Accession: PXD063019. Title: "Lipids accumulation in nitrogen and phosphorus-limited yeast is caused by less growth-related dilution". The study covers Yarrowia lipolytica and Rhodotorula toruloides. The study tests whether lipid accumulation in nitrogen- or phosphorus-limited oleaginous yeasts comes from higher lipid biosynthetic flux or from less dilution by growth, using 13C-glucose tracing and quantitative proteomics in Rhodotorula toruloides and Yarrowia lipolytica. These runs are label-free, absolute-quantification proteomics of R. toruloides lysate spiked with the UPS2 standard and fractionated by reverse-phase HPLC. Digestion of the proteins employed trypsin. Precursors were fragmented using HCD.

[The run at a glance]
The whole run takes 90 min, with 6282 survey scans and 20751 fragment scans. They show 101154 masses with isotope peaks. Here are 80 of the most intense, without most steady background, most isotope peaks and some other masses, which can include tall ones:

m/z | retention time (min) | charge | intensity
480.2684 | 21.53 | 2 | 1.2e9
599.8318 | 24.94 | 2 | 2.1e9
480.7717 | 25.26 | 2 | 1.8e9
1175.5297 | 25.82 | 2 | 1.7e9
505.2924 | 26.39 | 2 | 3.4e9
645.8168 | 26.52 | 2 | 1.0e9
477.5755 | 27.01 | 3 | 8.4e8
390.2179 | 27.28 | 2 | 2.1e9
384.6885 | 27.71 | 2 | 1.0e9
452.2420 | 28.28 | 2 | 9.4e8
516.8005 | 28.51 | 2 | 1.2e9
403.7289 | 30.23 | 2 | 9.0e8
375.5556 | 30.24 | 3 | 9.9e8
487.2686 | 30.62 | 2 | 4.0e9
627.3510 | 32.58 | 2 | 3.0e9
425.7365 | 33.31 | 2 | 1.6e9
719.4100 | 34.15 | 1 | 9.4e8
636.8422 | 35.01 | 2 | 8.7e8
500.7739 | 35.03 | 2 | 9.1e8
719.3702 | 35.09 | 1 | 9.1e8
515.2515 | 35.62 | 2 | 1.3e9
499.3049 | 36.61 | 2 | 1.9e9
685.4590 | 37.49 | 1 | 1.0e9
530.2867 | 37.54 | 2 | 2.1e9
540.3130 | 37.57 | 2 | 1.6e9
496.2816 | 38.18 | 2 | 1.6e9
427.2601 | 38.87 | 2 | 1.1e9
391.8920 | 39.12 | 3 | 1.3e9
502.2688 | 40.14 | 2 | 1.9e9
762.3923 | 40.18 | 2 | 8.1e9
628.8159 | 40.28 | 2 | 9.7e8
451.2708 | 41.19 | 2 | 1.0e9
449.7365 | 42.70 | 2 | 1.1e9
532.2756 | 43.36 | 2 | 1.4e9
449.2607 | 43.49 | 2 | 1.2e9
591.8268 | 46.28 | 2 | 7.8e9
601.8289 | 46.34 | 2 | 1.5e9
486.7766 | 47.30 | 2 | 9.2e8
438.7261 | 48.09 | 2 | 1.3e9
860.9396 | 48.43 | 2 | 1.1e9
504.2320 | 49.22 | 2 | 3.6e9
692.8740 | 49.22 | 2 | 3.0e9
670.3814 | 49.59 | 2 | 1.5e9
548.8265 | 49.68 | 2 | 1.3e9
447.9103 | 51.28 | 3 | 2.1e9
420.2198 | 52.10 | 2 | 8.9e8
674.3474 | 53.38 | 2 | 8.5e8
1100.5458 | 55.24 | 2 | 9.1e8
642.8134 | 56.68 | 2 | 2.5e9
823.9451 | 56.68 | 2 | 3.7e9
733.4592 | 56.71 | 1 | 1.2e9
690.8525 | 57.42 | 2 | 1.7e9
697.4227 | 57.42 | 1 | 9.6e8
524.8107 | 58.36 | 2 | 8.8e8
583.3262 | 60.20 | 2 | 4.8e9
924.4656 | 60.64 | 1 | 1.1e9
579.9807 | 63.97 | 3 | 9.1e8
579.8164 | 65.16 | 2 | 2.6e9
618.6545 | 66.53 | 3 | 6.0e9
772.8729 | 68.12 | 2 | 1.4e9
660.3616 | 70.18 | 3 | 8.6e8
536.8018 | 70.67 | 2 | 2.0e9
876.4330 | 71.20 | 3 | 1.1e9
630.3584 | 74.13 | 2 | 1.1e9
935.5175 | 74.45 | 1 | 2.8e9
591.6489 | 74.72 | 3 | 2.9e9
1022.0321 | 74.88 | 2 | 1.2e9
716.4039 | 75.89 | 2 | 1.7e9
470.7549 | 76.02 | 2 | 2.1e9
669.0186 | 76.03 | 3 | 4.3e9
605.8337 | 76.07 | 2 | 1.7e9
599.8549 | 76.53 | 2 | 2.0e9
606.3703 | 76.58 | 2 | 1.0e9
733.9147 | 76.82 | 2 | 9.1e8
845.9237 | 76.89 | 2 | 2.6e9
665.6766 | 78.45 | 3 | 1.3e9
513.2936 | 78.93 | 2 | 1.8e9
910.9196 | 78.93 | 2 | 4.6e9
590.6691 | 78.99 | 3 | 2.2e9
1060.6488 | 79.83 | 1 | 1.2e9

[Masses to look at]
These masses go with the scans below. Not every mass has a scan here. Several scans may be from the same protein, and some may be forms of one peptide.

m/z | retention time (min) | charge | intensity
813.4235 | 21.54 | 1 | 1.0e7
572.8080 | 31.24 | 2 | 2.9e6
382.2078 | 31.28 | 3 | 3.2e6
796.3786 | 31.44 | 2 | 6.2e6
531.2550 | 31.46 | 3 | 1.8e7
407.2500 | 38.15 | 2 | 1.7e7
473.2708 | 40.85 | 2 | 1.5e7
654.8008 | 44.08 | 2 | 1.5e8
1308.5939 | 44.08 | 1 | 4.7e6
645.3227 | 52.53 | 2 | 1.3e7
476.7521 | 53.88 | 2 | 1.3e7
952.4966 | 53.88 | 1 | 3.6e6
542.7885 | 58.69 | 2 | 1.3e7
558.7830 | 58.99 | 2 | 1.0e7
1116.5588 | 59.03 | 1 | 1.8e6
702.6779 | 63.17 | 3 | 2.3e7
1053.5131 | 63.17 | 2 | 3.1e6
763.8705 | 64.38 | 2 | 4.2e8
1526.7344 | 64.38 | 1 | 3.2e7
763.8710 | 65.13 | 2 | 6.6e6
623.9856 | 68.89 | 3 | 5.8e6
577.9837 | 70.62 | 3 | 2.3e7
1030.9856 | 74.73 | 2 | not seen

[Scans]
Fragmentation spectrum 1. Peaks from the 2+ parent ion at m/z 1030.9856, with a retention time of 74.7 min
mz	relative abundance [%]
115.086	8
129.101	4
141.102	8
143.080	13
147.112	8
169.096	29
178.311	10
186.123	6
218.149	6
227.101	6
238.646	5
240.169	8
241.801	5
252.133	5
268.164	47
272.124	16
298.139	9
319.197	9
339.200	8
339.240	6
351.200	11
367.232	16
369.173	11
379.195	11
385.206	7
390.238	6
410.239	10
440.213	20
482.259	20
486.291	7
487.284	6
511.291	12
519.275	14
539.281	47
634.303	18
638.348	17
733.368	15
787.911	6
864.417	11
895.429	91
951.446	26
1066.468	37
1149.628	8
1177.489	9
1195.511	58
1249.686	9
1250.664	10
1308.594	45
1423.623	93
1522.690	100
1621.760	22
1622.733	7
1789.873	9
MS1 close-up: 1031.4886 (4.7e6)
Explained peaks: y1 +K at 147.112, y2 +A at 218.149, y3 +T at 319.197, y4 +A at 390.238, y5 +E at 519.275, y6 +D at 634.303, y7 +V at 733.368, y8 +M at 864.417, y9 +S at 951.446, y10 +D at 1066.468, y11 +E at 1195.511, y12 +L at 1308.594, y13 +D at 1423.623, y14 +V at 1522.690, y15 +V at 1621.760, y17^2+ +PA at 895.429, b2 +AA at 143.080, b3 +E at 272.124, b4 +P at 369.173, b5 +A at 440.213, b6 +V at 539.281, b7 +V at 638.348, y1-18 at 129.101, a2 at 115.086, int(PA-28) at 141.102, int(PA) at 169.096, int(EP) at 227.101, int(PAV) at 268.164, int(AEP) at 298.139, int(PAVV) at 367.232, int(AVVD) at 385.206, int(PAVVD) at 482.259
Sequence: AAEPAVVDLEDSMVDEATAK (prob. 0.99)

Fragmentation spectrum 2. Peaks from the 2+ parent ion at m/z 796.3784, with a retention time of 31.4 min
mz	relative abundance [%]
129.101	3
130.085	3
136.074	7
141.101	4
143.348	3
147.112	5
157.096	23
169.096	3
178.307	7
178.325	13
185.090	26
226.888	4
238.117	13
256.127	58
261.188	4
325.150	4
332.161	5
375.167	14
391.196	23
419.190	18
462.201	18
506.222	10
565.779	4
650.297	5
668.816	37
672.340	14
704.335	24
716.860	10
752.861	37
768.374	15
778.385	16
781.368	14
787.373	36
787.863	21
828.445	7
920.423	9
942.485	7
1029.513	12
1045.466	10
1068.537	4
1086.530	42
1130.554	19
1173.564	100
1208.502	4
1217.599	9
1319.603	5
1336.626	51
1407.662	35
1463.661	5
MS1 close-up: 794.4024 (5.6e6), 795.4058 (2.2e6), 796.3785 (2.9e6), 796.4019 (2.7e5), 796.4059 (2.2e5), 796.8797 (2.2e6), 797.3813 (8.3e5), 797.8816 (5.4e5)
Explained peaks: y1 +K at 147.112, y2 +C[+125.0477] at 375.167, y3 +S at 462.201, y5 +PI at 672.340, y6 +R at 828.445, y7 +N at 942.485, y8 +S at 1029.513, y9 +G at 1086.530, y10 +S at 1173.564, y11 +Y at 1336.626, y11^2+ at 668.816, y12 +A at 1407.662, y12^2+ at 704.335, y13^2+ +P at 752.861, b2 +SP at 185.090, b3 +A at 256.127, b4 +Y at 419.190, b5 +S at 506.222, b9 at 920.423, b11 +PI at 1130.554, b11^2+ at 565.779, b12 +S at 1217.599, y1-18 at 129.101, y1-17 at 130.085, y11-17 at 1319.603, b3-18 at 238.117, a2 at 157.096, a4 at 391.196, precursor-18^2+ at 787.373, precursor-17^2+ at 787.863, int(PA-28) at 141.101, int(PA) at 169.096, int(PAY) at 332.161, imm. Y at 136.074
Sequence: SPAYSGSNRPISC[+125.0477]K (prob. 0.99)

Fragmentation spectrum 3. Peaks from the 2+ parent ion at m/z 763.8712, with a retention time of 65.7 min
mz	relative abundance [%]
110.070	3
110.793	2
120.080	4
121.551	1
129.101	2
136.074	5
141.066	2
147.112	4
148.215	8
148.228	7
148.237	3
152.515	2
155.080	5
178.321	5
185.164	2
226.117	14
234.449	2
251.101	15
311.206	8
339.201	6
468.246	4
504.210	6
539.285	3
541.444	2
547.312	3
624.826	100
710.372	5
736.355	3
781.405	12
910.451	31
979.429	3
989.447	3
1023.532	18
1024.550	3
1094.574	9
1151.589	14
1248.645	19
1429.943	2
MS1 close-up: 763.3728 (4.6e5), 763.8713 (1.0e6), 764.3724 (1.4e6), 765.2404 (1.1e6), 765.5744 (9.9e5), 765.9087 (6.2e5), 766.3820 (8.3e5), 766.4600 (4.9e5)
Explained peaks: y1 +K at 147.112, y5 at 547.312, y6 +Y at 710.372, y7 +A at 781.405, y8 +E at 910.451, y9 +I at 1023.532, y10 +A at 1094.574, y11 +G at 1151.589, y12 +P at 1248.645, y12^2+ at 624.826, b5 at 504.210, y1-18 at 129.101, y10-17^2+ at 539.285, a2 at 251.101, int(PG) at 155.080, int(PGA) at 226.117, int(PGAI) at 339.201, int(PGAIE) at 468.246, imm. Y at 136.074
Sequence: DYPGAIEAYSEAIK (prob. 0.99)

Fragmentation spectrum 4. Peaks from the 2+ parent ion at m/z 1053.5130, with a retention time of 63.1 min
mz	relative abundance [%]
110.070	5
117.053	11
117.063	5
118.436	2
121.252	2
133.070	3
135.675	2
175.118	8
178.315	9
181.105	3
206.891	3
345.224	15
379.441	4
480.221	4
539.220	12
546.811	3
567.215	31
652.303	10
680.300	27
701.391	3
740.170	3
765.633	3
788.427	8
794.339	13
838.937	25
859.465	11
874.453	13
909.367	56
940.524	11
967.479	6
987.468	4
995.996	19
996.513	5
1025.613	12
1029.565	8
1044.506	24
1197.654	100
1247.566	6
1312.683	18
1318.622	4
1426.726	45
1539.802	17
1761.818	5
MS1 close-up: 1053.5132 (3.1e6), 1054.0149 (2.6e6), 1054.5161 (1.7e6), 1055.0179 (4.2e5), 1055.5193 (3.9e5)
Explained peaks: y1 +R at 175.118, y3 +AV at 345.224, y6 +LQD at 701.391, y7 +S at 788.427, y8 +A at 859.465, y10 +GL at 1029.565, y12 +PA at 1197.654, y13 +D at 1312.683, y14 +N at 1426.726, y15 +I at 1539.802, y16^2+ +H at 838.937, y17^2+ +A at 874.453, y19^2+ +GE at 967.479, y20^2+ +G at 995.996, b6 at 567.215, b7 +I at 680.300, b8 +N at 794.339, b9 +D at 909.367, b13 at 1247.566, b18 at 1761.818, a6 at 539.220, a7 at 652.303, precursor-18^2+ at 1044.506, int(HIND) at 480.221, imm. H at 110.070
Sequence: DGGEAHINDPAGLASLQDAVR (prob. 0.99)

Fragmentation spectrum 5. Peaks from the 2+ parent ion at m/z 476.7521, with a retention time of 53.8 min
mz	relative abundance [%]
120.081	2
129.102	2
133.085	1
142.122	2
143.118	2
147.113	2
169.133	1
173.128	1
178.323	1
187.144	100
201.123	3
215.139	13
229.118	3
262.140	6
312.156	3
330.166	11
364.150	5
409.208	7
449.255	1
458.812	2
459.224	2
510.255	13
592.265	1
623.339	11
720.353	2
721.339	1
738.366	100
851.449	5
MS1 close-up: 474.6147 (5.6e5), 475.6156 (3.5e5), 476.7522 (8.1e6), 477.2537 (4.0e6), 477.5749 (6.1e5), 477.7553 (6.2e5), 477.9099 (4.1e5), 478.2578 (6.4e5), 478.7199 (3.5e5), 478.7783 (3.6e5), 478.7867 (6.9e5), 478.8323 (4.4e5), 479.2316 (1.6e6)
Explained peaks: y1 +K at 147.113, y2 +D at 262.140, y3 +F at 409.208, y4 +T at 510.255, y5 +I at 623.339, y6 +D at 738.366, y7 +I at 851.449, b2 +TI at 215.139, b3 +D at 330.166, y1-18 at 129.102, y6-18 at 720.353, y6-17 at 721.339, b3-18 at 312.156, a2 at 187.144, int(ID-28) at 201.123, int(ID) at 229.118, int(TFD) at 364.150, imm. F at 120.081
Sequence: TIDITFDK (prob. 0.99)

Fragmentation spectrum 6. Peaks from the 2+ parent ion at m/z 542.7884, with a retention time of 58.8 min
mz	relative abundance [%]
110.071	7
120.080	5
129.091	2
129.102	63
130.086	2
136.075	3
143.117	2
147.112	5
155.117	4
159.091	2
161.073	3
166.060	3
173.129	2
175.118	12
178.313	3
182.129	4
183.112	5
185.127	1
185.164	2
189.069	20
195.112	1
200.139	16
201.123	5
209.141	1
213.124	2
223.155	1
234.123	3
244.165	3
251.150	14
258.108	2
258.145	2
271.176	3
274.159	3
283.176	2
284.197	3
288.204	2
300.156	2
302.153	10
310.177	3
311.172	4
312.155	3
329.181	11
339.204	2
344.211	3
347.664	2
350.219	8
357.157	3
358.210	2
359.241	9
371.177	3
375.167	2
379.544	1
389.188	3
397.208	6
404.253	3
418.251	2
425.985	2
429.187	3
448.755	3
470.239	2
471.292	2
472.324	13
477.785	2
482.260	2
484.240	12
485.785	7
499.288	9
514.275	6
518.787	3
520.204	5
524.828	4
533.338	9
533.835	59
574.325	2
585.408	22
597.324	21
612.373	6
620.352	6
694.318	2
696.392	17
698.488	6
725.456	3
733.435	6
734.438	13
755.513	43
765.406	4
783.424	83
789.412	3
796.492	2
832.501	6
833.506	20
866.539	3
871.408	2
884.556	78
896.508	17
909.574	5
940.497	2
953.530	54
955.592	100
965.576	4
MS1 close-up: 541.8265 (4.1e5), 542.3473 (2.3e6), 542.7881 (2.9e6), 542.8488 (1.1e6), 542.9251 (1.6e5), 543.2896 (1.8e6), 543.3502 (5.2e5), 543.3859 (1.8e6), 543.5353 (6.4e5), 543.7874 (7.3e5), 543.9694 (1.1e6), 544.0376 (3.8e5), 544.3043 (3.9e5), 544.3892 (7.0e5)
Explained peaks: y1 +K at 147.112, y2 +Y at 310.177, y3 +S at 397.208, y4 +S at 484.240, y5 +L at 597.324, y6 +V at 696.392, y7 +S at 783.424, y8 +I at 896.508, y8^2+ at 448.755, y9 +G at 953.530, b2 +MG at 189.069, b3 +I at 302.153, b4 +S at 389.188, y1-18 at 129.102, y1-17 at 130.086, y7-18 at 765.406, b4-18 at 371.177, b5-18 at 470.239, a2 at 161.073, a3 at 274.159, int(GIS) at 258.145, imm. Y at 136.075
Sequence: MGISVLSSYK (prob. 0.99)
Probably co-isolated: KAEGLLLALR/2 at m/z 542.35, with y1 at 175.118, b2 at 200.139, y2 at 288.204, b3 at 329.181, y3 at 359.241, y4 at 472.324, b5 at 499.288, y5 at 585.408, b6 at 612.373, y6 at 698.488, b7 at 725.456, y7 at 755.513, b8 at 796.492, y8 at 884.556, b9 at 909.574, y9 at 955.592

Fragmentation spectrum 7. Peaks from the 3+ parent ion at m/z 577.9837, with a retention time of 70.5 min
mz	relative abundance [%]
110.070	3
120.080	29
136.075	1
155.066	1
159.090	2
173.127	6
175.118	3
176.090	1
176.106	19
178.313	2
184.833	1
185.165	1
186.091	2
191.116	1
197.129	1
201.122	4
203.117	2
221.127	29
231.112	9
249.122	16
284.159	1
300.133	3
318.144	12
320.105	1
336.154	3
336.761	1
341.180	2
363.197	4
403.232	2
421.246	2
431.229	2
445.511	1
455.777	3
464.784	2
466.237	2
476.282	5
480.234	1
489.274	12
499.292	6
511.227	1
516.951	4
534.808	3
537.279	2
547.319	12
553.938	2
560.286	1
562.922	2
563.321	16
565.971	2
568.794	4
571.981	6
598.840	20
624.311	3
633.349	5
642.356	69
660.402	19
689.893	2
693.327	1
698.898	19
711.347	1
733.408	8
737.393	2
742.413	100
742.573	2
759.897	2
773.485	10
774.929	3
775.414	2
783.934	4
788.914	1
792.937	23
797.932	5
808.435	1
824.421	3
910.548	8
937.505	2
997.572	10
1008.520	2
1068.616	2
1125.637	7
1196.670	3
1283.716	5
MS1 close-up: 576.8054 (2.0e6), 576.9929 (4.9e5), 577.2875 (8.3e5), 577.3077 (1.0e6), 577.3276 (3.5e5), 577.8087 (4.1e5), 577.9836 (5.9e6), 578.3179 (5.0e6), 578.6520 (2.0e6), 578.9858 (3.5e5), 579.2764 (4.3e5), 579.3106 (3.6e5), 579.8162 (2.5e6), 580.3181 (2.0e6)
Explained peaks: y1 +R at 175.118, y3 +TS at 363.197, y4 +L at 476.282, y5 +A at 547.319, y6 +L at 660.402, y7 +L at 773.485, y8 +H at 910.548, y8^2+ at 455.777, y9 +S at 997.572, y9^2+ at 499.292, y10 +A at 1068.616, y10^2+ at 534.808, y11 +G at 1125.637, y11^2+ at 563.321, y12 +A at 1196.670, y12^2+ at 598.840, y13 +S at 1283.716, y13^2+ at 642.356, y14^2+ +L at 698.898, y15^2+ +S at 742.413, y16^2+ +T at 792.937, b2 +FT at 249.122, b3 +S at 336.154, b10^2+ at 480.234, y13-18^2+ at 633.349, y14-18^2+ at 689.893, y15-18^2+ at 733.408, y16-18^2+ at 783.934, b2-18 at 231.112, b3-18 at 318.144, b4-18 at 431.229, a2 at 221.127, precursor-18^3+ at 571.981, int(SL-28) at 173.127, int(SL) at 201.122, imm. H at 110.070, imm. F at 120.080
Sequence: FTSLSAGASHLLALTSR (prob. 0.99)

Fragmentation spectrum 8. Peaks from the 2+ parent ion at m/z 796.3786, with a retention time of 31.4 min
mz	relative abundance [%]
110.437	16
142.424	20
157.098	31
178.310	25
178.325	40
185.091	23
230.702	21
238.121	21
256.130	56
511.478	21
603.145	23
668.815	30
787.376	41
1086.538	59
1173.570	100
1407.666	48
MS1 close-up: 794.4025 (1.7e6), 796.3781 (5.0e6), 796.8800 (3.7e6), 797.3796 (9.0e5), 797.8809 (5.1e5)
Same precursor as scan 2 and at about the same time. The peaks in common include that scan's b2, b3, y9, y10, y11^2+ and y12.
Explained peaks: y9 at 1086.538, y10 +S at 1173.570, y11^2+ +Y at 668.815, y12 +A at 1407.666, b2 +SP at 185.091, b3 +A at 256.130, b3-18 at 238.121, a2 at 157.098, precursor-18^2+ at 787.376
Sequence: SPAYSGSNRPISC[+125.0477]K (prob. 0.90)

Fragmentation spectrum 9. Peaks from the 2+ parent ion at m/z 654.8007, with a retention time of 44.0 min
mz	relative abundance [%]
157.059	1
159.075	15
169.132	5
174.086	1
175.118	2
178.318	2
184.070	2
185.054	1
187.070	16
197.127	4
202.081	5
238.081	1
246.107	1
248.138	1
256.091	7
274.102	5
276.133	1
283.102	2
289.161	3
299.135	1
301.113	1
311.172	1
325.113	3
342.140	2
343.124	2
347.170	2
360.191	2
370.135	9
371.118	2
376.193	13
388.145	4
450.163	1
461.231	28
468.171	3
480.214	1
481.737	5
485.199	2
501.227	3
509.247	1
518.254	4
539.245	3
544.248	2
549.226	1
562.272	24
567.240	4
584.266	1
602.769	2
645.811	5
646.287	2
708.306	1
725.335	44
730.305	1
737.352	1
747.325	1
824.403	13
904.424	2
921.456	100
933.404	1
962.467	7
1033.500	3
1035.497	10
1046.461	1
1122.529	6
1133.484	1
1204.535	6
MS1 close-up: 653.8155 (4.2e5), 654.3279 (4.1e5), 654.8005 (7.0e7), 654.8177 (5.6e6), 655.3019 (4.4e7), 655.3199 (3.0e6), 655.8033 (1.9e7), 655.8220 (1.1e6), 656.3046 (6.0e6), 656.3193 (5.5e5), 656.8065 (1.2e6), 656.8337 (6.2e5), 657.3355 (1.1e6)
Explained peaks: y1 +R at 175.118, y2 +N at 289.161, y3 +S at 376.193, y4 +W at 562.272, y5 +Y at 725.335, y6 +V at 824.403, y7 +P at 921.456, y7^2+ at 461.231, y8 +N at 1035.497, y8^2+ at 518.254, y9 +S at 1122.529, b2 +DA at 187.070, b3 +S at 274.102, b4 +N at 388.145, b5 +P at 485.199, b6 +V at 584.266, b7 +Y at 747.325, b8 +W at 933.404, y5-17 at 708.306, y7-17 at 904.424, y8-18^2+ at 509.247, b3-18 at 256.091, b4-18 at 370.135, b4-17 at 371.118, b5-17 at 468.171, b6-17 at 567.240, b7-17 at 730.305, a2 at 159.075, a3 at 246.107, precursor-17^2+ at 646.287, int(PV-28) at 169.132, int(SN-28) at 174.086, int(SN-18) at 184.070, int(PV) at 197.127, int(SN) at 202.081, int(SNP) at 299.135, int(NPV) at 311.172, int(PVY) at 360.191
Sequence: DASNPVYWSNR (prob. 0.99)
Probably co-isolated: QFAPQFAEQSR/2 at m/z 654.82, with b2 at 276.133, b3 at 347.170, y6 at 737.352, y8 at 962.467, y9 at 1033.500

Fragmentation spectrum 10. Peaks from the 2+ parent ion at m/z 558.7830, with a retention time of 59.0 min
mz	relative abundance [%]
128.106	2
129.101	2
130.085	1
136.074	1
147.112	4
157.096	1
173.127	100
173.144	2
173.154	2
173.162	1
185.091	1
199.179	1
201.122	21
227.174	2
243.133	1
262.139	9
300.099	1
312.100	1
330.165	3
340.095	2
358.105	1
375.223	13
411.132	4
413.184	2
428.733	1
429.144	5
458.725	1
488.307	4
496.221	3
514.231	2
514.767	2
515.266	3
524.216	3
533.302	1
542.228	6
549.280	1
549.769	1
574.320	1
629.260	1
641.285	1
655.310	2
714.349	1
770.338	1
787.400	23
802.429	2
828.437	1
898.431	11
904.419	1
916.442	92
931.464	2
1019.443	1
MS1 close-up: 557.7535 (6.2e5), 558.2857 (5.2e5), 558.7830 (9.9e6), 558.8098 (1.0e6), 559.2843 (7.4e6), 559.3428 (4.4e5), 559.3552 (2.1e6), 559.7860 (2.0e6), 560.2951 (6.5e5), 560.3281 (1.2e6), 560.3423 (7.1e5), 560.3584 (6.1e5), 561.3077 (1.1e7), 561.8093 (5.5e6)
Explained peaks: y1 +K at 147.112, y2 +D at 262.139, y3 +I at 375.223, y4 +I at 488.307, y6 +C[+125.0477]A at 787.400, y7 +E at 916.442, y7^2+ at 458.725, y8^2+ +I at 515.266, b2 +SI at 201.122, b3 +E at 330.165, b5 +C[+125.0477]A at 629.260, y1-18 at 129.101, y1-17 at 130.085, y7-18 at 898.431, a2 at 173.127, int(II-28) at 199.179, int(II) at 227.174, int(IE) at 243.133, int(C[+125.0477]A) at 300.099, int(EC[+125.0477]-18) at 340.095, int(EC[+125.0477]) at 358.105, int(EC[+125.0477]A-18) at 411.132, int(C[+125.0477]AI) at 413.184, int(EC[+125.0477]A) at 429.144, int(IEC[+125.0477]A) at 542.228
Sequence: SIEC[+125.0477]AIIDK (prob. 0.99)

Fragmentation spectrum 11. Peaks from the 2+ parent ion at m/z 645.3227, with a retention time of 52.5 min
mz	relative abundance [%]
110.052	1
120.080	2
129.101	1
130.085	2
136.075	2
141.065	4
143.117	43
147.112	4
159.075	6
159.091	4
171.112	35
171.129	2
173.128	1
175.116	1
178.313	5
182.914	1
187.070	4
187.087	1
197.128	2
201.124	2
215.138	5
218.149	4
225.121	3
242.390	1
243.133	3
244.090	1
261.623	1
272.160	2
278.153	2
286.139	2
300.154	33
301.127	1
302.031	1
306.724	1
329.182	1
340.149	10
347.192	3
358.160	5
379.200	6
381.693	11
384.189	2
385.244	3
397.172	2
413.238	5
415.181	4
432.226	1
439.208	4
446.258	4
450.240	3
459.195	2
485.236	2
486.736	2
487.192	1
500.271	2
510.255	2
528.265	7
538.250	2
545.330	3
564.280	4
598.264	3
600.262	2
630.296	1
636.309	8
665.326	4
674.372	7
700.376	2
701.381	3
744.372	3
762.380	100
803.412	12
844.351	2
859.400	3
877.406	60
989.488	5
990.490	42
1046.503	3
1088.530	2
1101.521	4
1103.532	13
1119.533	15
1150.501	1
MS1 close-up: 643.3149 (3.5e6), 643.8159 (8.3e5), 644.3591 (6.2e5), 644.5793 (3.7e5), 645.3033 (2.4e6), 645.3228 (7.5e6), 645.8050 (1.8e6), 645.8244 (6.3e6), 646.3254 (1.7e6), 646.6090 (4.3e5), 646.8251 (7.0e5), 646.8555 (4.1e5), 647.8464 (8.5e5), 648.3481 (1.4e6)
Explained peaks: y1 +K at 147.112, y2 +M at 278.153, y3 +T at 379.200, y4 +A at 450.240, y5 +N at 564.280, y6 +T at 665.326, y7 +P at 762.380, y7^2+ at 381.693, y8 +D at 877.406, y8^2+ at 439.208, y9 +L at 990.490, y10 +E at 1119.533, b2 +GL at 171.112, b3 +E at 300.154, b4 +L at 413.238, b5 +D at 528.265, y1-18 at 129.101, y1-17 at 130.085, y4-18 at 432.226, y7-18 at 744.372, y8-18 at 859.400, y10-18 at 1101.521, b5-18 at 510.255, a2 at 143.117, a3 at 272.160, a4 at 385.244, a5 at 500.271, int(LE-28) at 215.138, int(LE-18) at 225.121, int(LE) at 243.133, int(ELD-18) at 340.149, int(ELD) at 358.160, int(PTNA) at 384.189, int(PTNAT) at 485.236
Sequence: GLELDPTNATMK (prob. 0.99)

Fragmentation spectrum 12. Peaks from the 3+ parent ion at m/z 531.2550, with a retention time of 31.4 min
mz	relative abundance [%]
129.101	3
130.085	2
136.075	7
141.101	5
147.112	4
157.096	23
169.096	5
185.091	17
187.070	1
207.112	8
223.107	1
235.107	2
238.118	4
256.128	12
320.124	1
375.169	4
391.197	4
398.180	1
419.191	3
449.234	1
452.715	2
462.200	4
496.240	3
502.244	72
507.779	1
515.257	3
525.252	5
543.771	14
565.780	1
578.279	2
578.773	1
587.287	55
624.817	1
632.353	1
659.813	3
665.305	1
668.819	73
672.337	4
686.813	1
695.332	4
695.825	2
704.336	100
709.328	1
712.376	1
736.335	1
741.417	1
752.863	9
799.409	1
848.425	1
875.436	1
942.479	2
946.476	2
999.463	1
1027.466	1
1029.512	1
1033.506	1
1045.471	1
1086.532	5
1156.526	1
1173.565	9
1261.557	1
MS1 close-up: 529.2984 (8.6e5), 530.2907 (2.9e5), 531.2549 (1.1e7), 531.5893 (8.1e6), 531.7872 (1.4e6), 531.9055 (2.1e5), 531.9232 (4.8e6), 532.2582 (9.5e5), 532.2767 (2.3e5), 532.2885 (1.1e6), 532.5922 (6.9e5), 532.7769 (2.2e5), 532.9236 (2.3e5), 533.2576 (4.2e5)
The same neutral mass as scan 8, at another charge and at about the same time. Recurring here: scan 8's b2, b3, y9, y10 and y11^2+.
Explained peaks: y1 +K at 147.112, y2 +C[+125.0477] at 375.169, y3 +S at 462.200, y5 +PI at 672.337, y7 +NR at 942.479, y8 +S at 1029.512, y8^2+ at 515.257, y9 +G at 1086.532, y9^2+ at 543.771, y10 +S at 1173.565, y10^2+ at 587.287, y11^2+ +Y at 668.819, y12^2+ +A at 704.336, y13^2+ +P at 752.863, y13^3+ at 502.244, b2 +SP at 185.091, b3 +A at 256.128, b4 +Y at 419.191, b11^2+ at 565.780, y1-18 at 129.101, y1-17 at 130.085, y10-18^2+ at 578.279, y10-17^2+ at 578.773, y11-18^2+ at 659.813, y12-18^2+ at 695.332, y12-17^2+ at 695.825, b3-18 at 238.118, b10-18 at 999.463, a2 at 157.096, a4 at 391.197, precursor-18^3+ at 525.252, int(PA-28) at 141.101, int(PA) at 169.096, int(AY-28) at 207.112, int(AY) at 235.107, imm. Y at 136.075
Sequence: SPAYSGSNRPISC[+125.0477]K (prob. 0.99)

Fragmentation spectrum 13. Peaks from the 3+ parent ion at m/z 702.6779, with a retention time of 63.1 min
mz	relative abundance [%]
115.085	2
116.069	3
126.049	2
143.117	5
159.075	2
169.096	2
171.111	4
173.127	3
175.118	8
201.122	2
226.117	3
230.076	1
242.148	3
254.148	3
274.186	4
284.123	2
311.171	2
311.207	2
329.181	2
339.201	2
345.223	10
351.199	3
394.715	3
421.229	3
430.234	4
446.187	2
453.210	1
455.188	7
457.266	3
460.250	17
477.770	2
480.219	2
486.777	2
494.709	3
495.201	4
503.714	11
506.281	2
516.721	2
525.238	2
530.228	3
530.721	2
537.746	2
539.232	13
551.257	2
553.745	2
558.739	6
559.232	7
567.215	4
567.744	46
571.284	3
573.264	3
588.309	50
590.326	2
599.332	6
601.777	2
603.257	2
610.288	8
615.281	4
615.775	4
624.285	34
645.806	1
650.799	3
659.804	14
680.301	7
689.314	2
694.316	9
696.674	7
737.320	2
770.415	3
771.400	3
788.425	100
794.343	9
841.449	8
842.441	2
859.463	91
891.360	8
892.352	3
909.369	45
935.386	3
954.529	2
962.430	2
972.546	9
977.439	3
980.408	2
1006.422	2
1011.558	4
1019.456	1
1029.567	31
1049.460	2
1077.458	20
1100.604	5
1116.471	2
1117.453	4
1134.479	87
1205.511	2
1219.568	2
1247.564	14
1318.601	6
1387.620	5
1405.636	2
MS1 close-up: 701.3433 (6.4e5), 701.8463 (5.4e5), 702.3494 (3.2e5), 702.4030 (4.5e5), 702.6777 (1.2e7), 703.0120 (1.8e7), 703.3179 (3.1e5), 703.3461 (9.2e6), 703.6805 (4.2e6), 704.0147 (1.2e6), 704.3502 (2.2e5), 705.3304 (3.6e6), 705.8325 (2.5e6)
Same neutral mass as scan 4, at another charge and at about the same time. Shared peaks include that scan's b8, b9, b13, y1, y3, y7, y8 and y10.
Explained peaks: y1 +R at 175.118, y2 +V at 274.186, y3 +A at 345.223, y4 +D at 460.250, y5 +Q at 588.309, y6^2+ +L at 351.199, y7 +S at 788.425, y7^2+ at 394.715, y8 +A at 859.463, y8^2+ at 430.234, y9 +L at 972.546, y9^2+ at 486.777, y10 +G at 1029.567, y11 +A at 1100.604, y12^2+ +P at 599.332, y15^2+ +IND at 770.415, b3 +DGG at 230.076, b6 +EAH at 567.215, b7 +I at 680.301, b8 +N at 794.343, b9 +D at 909.369, b9^2+ at 455.188, b10 +P at 1006.422, b10^2+ at 503.714, b11 +A at 1077.458, b11^2+ at 539.232, b12 +G at 1134.479, b12^2+ at 567.744, b13 +L at 1247.564, b13^2+ at 624.285, b14 +A at 1318.601, b14^2+ at 659.804, b15 +S at 1405.636, y5-17 at 571.284, y7-17 at 771.400, y8-18 at 841.449, y8-17 at 842.441, y8-18^2+ at 421.229, y9-18 at 954.529, y9-18^2+ at 477.770, y10-18 at 1011.558, y10-18^2+ at 506.281, y12-18^2+ at 590.326, b9-18 at 891.360, b9-18^2+ at 446.187, b10-18^2+ at 494.709, b10-17^2+ at 495.201, b11-18^2+ at 530.228, b11-17^2+ at 530.721, b12-18 at 1116.471, b12-17 at 1117.453, b12-18^2+ at 558.739, b12-17^2+ at 559.232, b13-18^2+ at 615.281, b13-17^2+ at 615.775, b14-18^2+ at 650.799, b15-18 at 1387.620, b15-18^2+ at 694.316, a11 at 1049.460, a13 at 1219.568, precursor-18^3+ at 696.674, int(GL-28) at 143.117, int(AS) at 159.075, int(PA) at 169.096, int(GL) at 171.111, int(SL-28) at 173.127, int(SL) at 201.122, int(PAG) at 226.117, int(LQ) at 242.148, int(DPA) at 284.123, int(SLQ-18) at 311.171, int(SLQ) at 329.181, int(PAGL) at 339.201, int(HIND) at 480.219
Sequence: DGGEAHINDPAGLASLQDAVR (prob. 0.99)

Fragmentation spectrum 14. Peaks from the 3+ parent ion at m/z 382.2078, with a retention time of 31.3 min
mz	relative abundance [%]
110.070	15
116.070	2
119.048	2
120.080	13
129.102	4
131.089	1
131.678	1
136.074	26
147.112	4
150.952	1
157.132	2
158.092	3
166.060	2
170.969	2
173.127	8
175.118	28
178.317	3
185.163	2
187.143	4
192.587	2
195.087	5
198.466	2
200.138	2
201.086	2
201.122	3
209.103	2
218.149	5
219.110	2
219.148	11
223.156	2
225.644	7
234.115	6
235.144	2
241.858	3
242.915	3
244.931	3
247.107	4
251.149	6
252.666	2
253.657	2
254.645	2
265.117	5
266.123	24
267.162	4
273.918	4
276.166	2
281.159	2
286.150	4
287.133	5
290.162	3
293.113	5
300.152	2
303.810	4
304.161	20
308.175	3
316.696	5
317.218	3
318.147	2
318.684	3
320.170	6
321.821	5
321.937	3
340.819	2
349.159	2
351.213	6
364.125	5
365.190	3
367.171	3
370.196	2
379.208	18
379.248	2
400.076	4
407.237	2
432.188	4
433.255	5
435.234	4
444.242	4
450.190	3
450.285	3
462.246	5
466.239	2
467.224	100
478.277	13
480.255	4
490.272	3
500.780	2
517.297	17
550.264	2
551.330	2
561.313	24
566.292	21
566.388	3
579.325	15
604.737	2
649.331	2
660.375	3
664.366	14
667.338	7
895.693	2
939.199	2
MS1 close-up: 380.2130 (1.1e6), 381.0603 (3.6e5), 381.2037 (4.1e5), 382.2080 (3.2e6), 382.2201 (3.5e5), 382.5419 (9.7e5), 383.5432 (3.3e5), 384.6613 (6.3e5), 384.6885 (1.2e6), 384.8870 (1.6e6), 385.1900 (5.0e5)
Explained peaks: y1 +R at 175.118, y2 +E at 304.161, y3 +Y at 467.224, y3^2+ at 234.115, y4 +V at 566.292, y5 +T at 667.338, b3 +AGH at 266.123, b4 +L at 379.208, b5 +V at 478.277, b6 +T at 579.325, b6^2+ at 290.162, y1-17 at 158.092, y2-18 at 286.150, y2-17 at 287.133, y5-18 at 649.331, b6-18 at 561.313, b6-18^2+ at 281.159, b7-18 at 660.375, a4 at 351.213, a6 at 551.330, int(VT-28) at 173.127, int(GH) at 195.087, int(VT) at 201.122, int(HL-28) at 223.156, int(HL) at 251.149, int(YE-28) at 265.117, int(YE) at 293.113, int(GHLV) at 407.237, imm. H at 110.070, imm. Y at 136.074
Sequence: AGHLVTVYER (prob. 0.99)

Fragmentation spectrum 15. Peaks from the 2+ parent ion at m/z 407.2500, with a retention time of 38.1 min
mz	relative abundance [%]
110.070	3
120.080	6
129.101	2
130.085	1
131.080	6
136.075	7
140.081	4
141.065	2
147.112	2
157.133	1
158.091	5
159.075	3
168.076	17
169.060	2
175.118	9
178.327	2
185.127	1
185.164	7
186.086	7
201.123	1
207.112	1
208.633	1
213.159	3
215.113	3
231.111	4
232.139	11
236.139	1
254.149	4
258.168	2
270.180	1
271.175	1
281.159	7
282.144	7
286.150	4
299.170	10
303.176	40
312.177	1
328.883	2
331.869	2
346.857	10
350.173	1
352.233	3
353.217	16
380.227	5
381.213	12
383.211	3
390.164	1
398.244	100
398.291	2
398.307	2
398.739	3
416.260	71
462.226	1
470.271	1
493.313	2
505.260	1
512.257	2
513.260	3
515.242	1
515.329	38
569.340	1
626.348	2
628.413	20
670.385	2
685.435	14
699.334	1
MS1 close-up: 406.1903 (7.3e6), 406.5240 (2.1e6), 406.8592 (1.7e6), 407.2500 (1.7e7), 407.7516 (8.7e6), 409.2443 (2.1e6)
Explained peaks: y1 +R at 175.118, y2 +G at 232.139, y3 +A at 303.176, y4 +I at 416.260, y4^2+ at 208.633, y5 +V at 515.329, y5^2+ at 258.168, y6 +L at 628.413, y7 +G at 685.435, b2 +QG at 186.086, b3 +L at 299.170, y2-17 at 215.113, y3-17 at 286.150, b2-18 at 168.076, b2-17 at 169.060, b3-18 at 281.159, b3-17 at 282.144, b4-18 at 380.227, b4-17 at 381.213, b5-18 at 493.313, a2 at 158.091, a3 at 271.175, precursor-17^2+ at 398.739, int(IA-28) at 157.133, int(IA) at 185.127, int(LV-28) at 185.164, int(LV) at 213.159, int(GLV) at 270.180
Sequence: QGLVIAGR (prob. 0.65) / QGLVLAGR (prob. 0.30)
Mass alone cannot separate the I and L versions.

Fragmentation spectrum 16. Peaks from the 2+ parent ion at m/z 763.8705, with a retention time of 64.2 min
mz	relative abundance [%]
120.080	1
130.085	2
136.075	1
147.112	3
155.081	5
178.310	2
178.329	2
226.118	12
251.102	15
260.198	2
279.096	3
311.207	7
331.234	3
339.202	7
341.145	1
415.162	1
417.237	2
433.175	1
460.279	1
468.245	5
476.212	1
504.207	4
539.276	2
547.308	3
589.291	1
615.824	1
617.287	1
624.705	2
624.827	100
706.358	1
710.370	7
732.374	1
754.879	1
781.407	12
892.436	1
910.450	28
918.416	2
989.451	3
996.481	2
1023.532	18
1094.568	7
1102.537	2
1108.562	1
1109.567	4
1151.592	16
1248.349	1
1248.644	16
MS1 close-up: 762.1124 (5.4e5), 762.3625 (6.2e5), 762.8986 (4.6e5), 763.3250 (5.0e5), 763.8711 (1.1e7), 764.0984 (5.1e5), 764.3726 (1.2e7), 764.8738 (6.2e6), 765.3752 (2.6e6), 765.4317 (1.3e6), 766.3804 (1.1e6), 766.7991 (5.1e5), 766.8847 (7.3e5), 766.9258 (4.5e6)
Same precursor as scan 3. Shared peaks include scan 3's y6, y7, y8, y9, y10, y11, y12 and y12^2+.
Explained peaks: y1 +K at 147.112, y2 +I at 260.198, y3 +A at 331.234, y4 +E at 460.279, y5 +S at 547.308, y6 +Y at 710.370, y7 +A at 781.407, y8 +E at 910.450, y9 +I at 1023.532, y10 +A at 1094.568, y11 +G at 1151.592, y12 +P at 1248.644, y12^2+ at 624.827, y13^2+ +Y at 706.358, b2 +DY at 279.096, b4 +PG at 433.175, b5 +A at 504.207, b6 +I at 617.287, y1-17 at 130.085, y8-18 at 892.436, y10-17^2+ at 539.276, y12-18^2+ at 615.824, b4-18 at 415.162, a2 at 251.102, a5 at 476.212, int(PG) at 155.081, int(PGA) at 226.118, int(PGAI) at 339.202, int(PGAIE) at 468.245, imm. Y at 136.075
Sequence: DYPGAIEAYSEAIK (prob. 0.99)

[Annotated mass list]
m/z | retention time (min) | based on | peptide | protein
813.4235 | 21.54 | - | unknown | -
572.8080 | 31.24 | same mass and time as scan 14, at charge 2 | AGHLVTVYER | Glutamate synthase [NADH] (A0A0K3CF34)
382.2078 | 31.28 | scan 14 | AGHLVTVYER | Glutamate synthase [NADH] (A0A0K3CF34)
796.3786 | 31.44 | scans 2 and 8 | SPAYSGSNRPISC[+125.0477]K | BY PROTMAP: gi|472587499|gb|EMS24995.1| mitochondrial protein [Rhodosporidium toruloides NP11] gi|647398548|emb|CDR42565.1| RHTO0S07e01288g1_1 [Rhodosporidium toruloides] (A0A0K3CNI4)
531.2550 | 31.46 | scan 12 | SPAYSGSNRPISC[+125.0477]K | BY PROTMAP: gi|472587499|gb|EMS24995.1| mitochondrial protein [Rhodosporidium toruloides NP11] gi|647398548|emb|CDR42565.1| RHTO0S07e01288g1_1 [Rhodosporidium toruloides] (A0A0K3CNI4)
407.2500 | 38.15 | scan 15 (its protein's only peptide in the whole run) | QGLVIAGR (I or L uncertain) | SEC61 (rests on one peptide)
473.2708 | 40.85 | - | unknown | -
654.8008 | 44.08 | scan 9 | DASNPVYWSNR | BY PROTMAP: gi|472581914|gb|EMS19622.1| tetratricopeptide repeat containing protein [Rhodosporidium toruloides NP11] gi|647394959|emb|CDR36195.1| RHTO0S01e16336g1_1 [Rhodosporidium toruloides] (A0A0K3CCJ5)
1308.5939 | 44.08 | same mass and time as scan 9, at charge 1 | DASNPVYWSNR | BY PROTMAP: gi|472581914|gb|EMS19622.1| tetratricopeptide repeat containing protein [Rhodosporidium toruloides NP11] gi|647394959|emb|CDR36195.1| RHTO0S01e16336g1_1 [Rhodosporidium toruloides] (A0A0K3CCJ5)
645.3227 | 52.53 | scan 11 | GLELDPTNATMK | BY PROTMAP: gi|472581914|gb|EMS19622.1| tetratricopeptide repeat containing protein [Rhodosporidium toruloides NP11] gi|647394959|emb|CDR36195.1| RHTO0S01e16336g1_1 [Rhodosporidium toruloides] (A0A0K3CCJ5)
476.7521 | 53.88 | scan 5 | TIDITFDK | Glutamate synthase [NADH] (A0A0K3CF34)
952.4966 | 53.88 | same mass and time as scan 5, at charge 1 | TIDITFDK | Glutamate synthase [NADH] (A0A0K3CF34)
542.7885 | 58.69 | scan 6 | MGISVLSSYK | Glutamate synthase [NADH] (A0A0K3CF34)
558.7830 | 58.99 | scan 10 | SIEC[+125.0477]AIIDK | Glutamate synthase [NADH] (A0A0K3CF34)
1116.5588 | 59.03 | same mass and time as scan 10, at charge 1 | SIEC[+125.0477]AIIDK | Glutamate synthase [NADH] (A0A0K3CF34)
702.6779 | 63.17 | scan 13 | DGGEAHINDPAGLASLQDAVR | Glutamate synthase [NADH] (A0A0K3CF34)
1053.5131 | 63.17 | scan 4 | DGGEAHINDPAGLASLQDAVR | Glutamate synthase [NADH] (A0A0K3CF34)
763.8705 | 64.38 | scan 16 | DYPGAIEAYSEAIK | BY PROTMAP: gi|472581914|gb|EMS19622.1| tetratricopeptide repeat containing protein [Rhodosporidium toruloides NP11] gi|647394959|emb|CDR36195.1| RHTO0S01e16336g1_1 [Rhodosporidium toruloides] (A0A0K3CCJ5)
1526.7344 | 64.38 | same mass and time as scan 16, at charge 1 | DYPGAIEAYSEAIK | BY PROTMAP: gi|472581914|gb|EMS19622.1| tetratricopeptide repeat containing protein [Rhodosporidium toruloides NP11] gi|647394959|emb|CDR36195.1| RHTO0S01e16336g1_1 [Rhodosporidium toruloides] (A0A0K3CCJ5)
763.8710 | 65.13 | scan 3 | DYPGAIEAYSEAIK | BY PROTMAP: gi|472581914|gb|EMS19622.1| tetratricopeptide repeat containing protein [Rhodosporidium toruloides NP11] gi|647394959|emb|CDR36195.1| RHTO0S01e16336g1_1 [Rhodosporidium toruloides] (A0A0K3CCJ5)
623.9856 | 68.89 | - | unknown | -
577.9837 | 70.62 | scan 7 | FTSLSAGASHLLALTSR | BY PROTMAP: gi|472587499|gb|EMS24995.1| mitochondrial protein [Rhodosporidium toruloides NP11] gi|647398548|emb|CDR42565.1| RHTO0S07e01288g1_1 [Rhodosporidium toruloides] (A0A0K3CNI4)
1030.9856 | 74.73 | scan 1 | AAEPAVVDLEDSMVDEATAK | Glutamate synthase [NADH] (A0A0K3CF34)

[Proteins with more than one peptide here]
- Scans 1, 4, 5, 6, 10, 13 and 14: 6 peptides of Glutamate synthase [NADH] (FGENESH: predicted gene_8.25, A0A0K3CF34). These scans cover residues 674-681, 818-827, 894-914, 1627-1646, 1771-1779 and 1818-1827 of its 2169 residues.
- Scans 2, 7, 8 and 12: 2 peptides of BY PROTMAP: gi|472587499|gb|EMS24995.1| mitochondrial protein [Rhodosporidium toruloides NP11] gi|647398548|emb|CDR42565.1| RHTO0S07e01288g1_1 [Rhodosporidium toruloides] (FGENESH: predicted gene_12.51, A0A0K3CNI4). These scans cover residues 256-272 and 465-478 of its 687 residues.
- Scans 3, 9, 11 and 16: 3 peptides of BY PROTMAP: gi|472581914|gb|EMS19622.1| tetratricopeptide repeat containing protein [Rhodosporidium toruloides NP11] gi|647394959|emb|CDR36195.1| RHTO0S01e16336g1_1 [Rhodosporidium toruloides] (FGENESH: predicted gene_1.747, A0A0K3CCJ5). These scans cover residues 108-121, 123-133 and 187-198 of its 345 residues.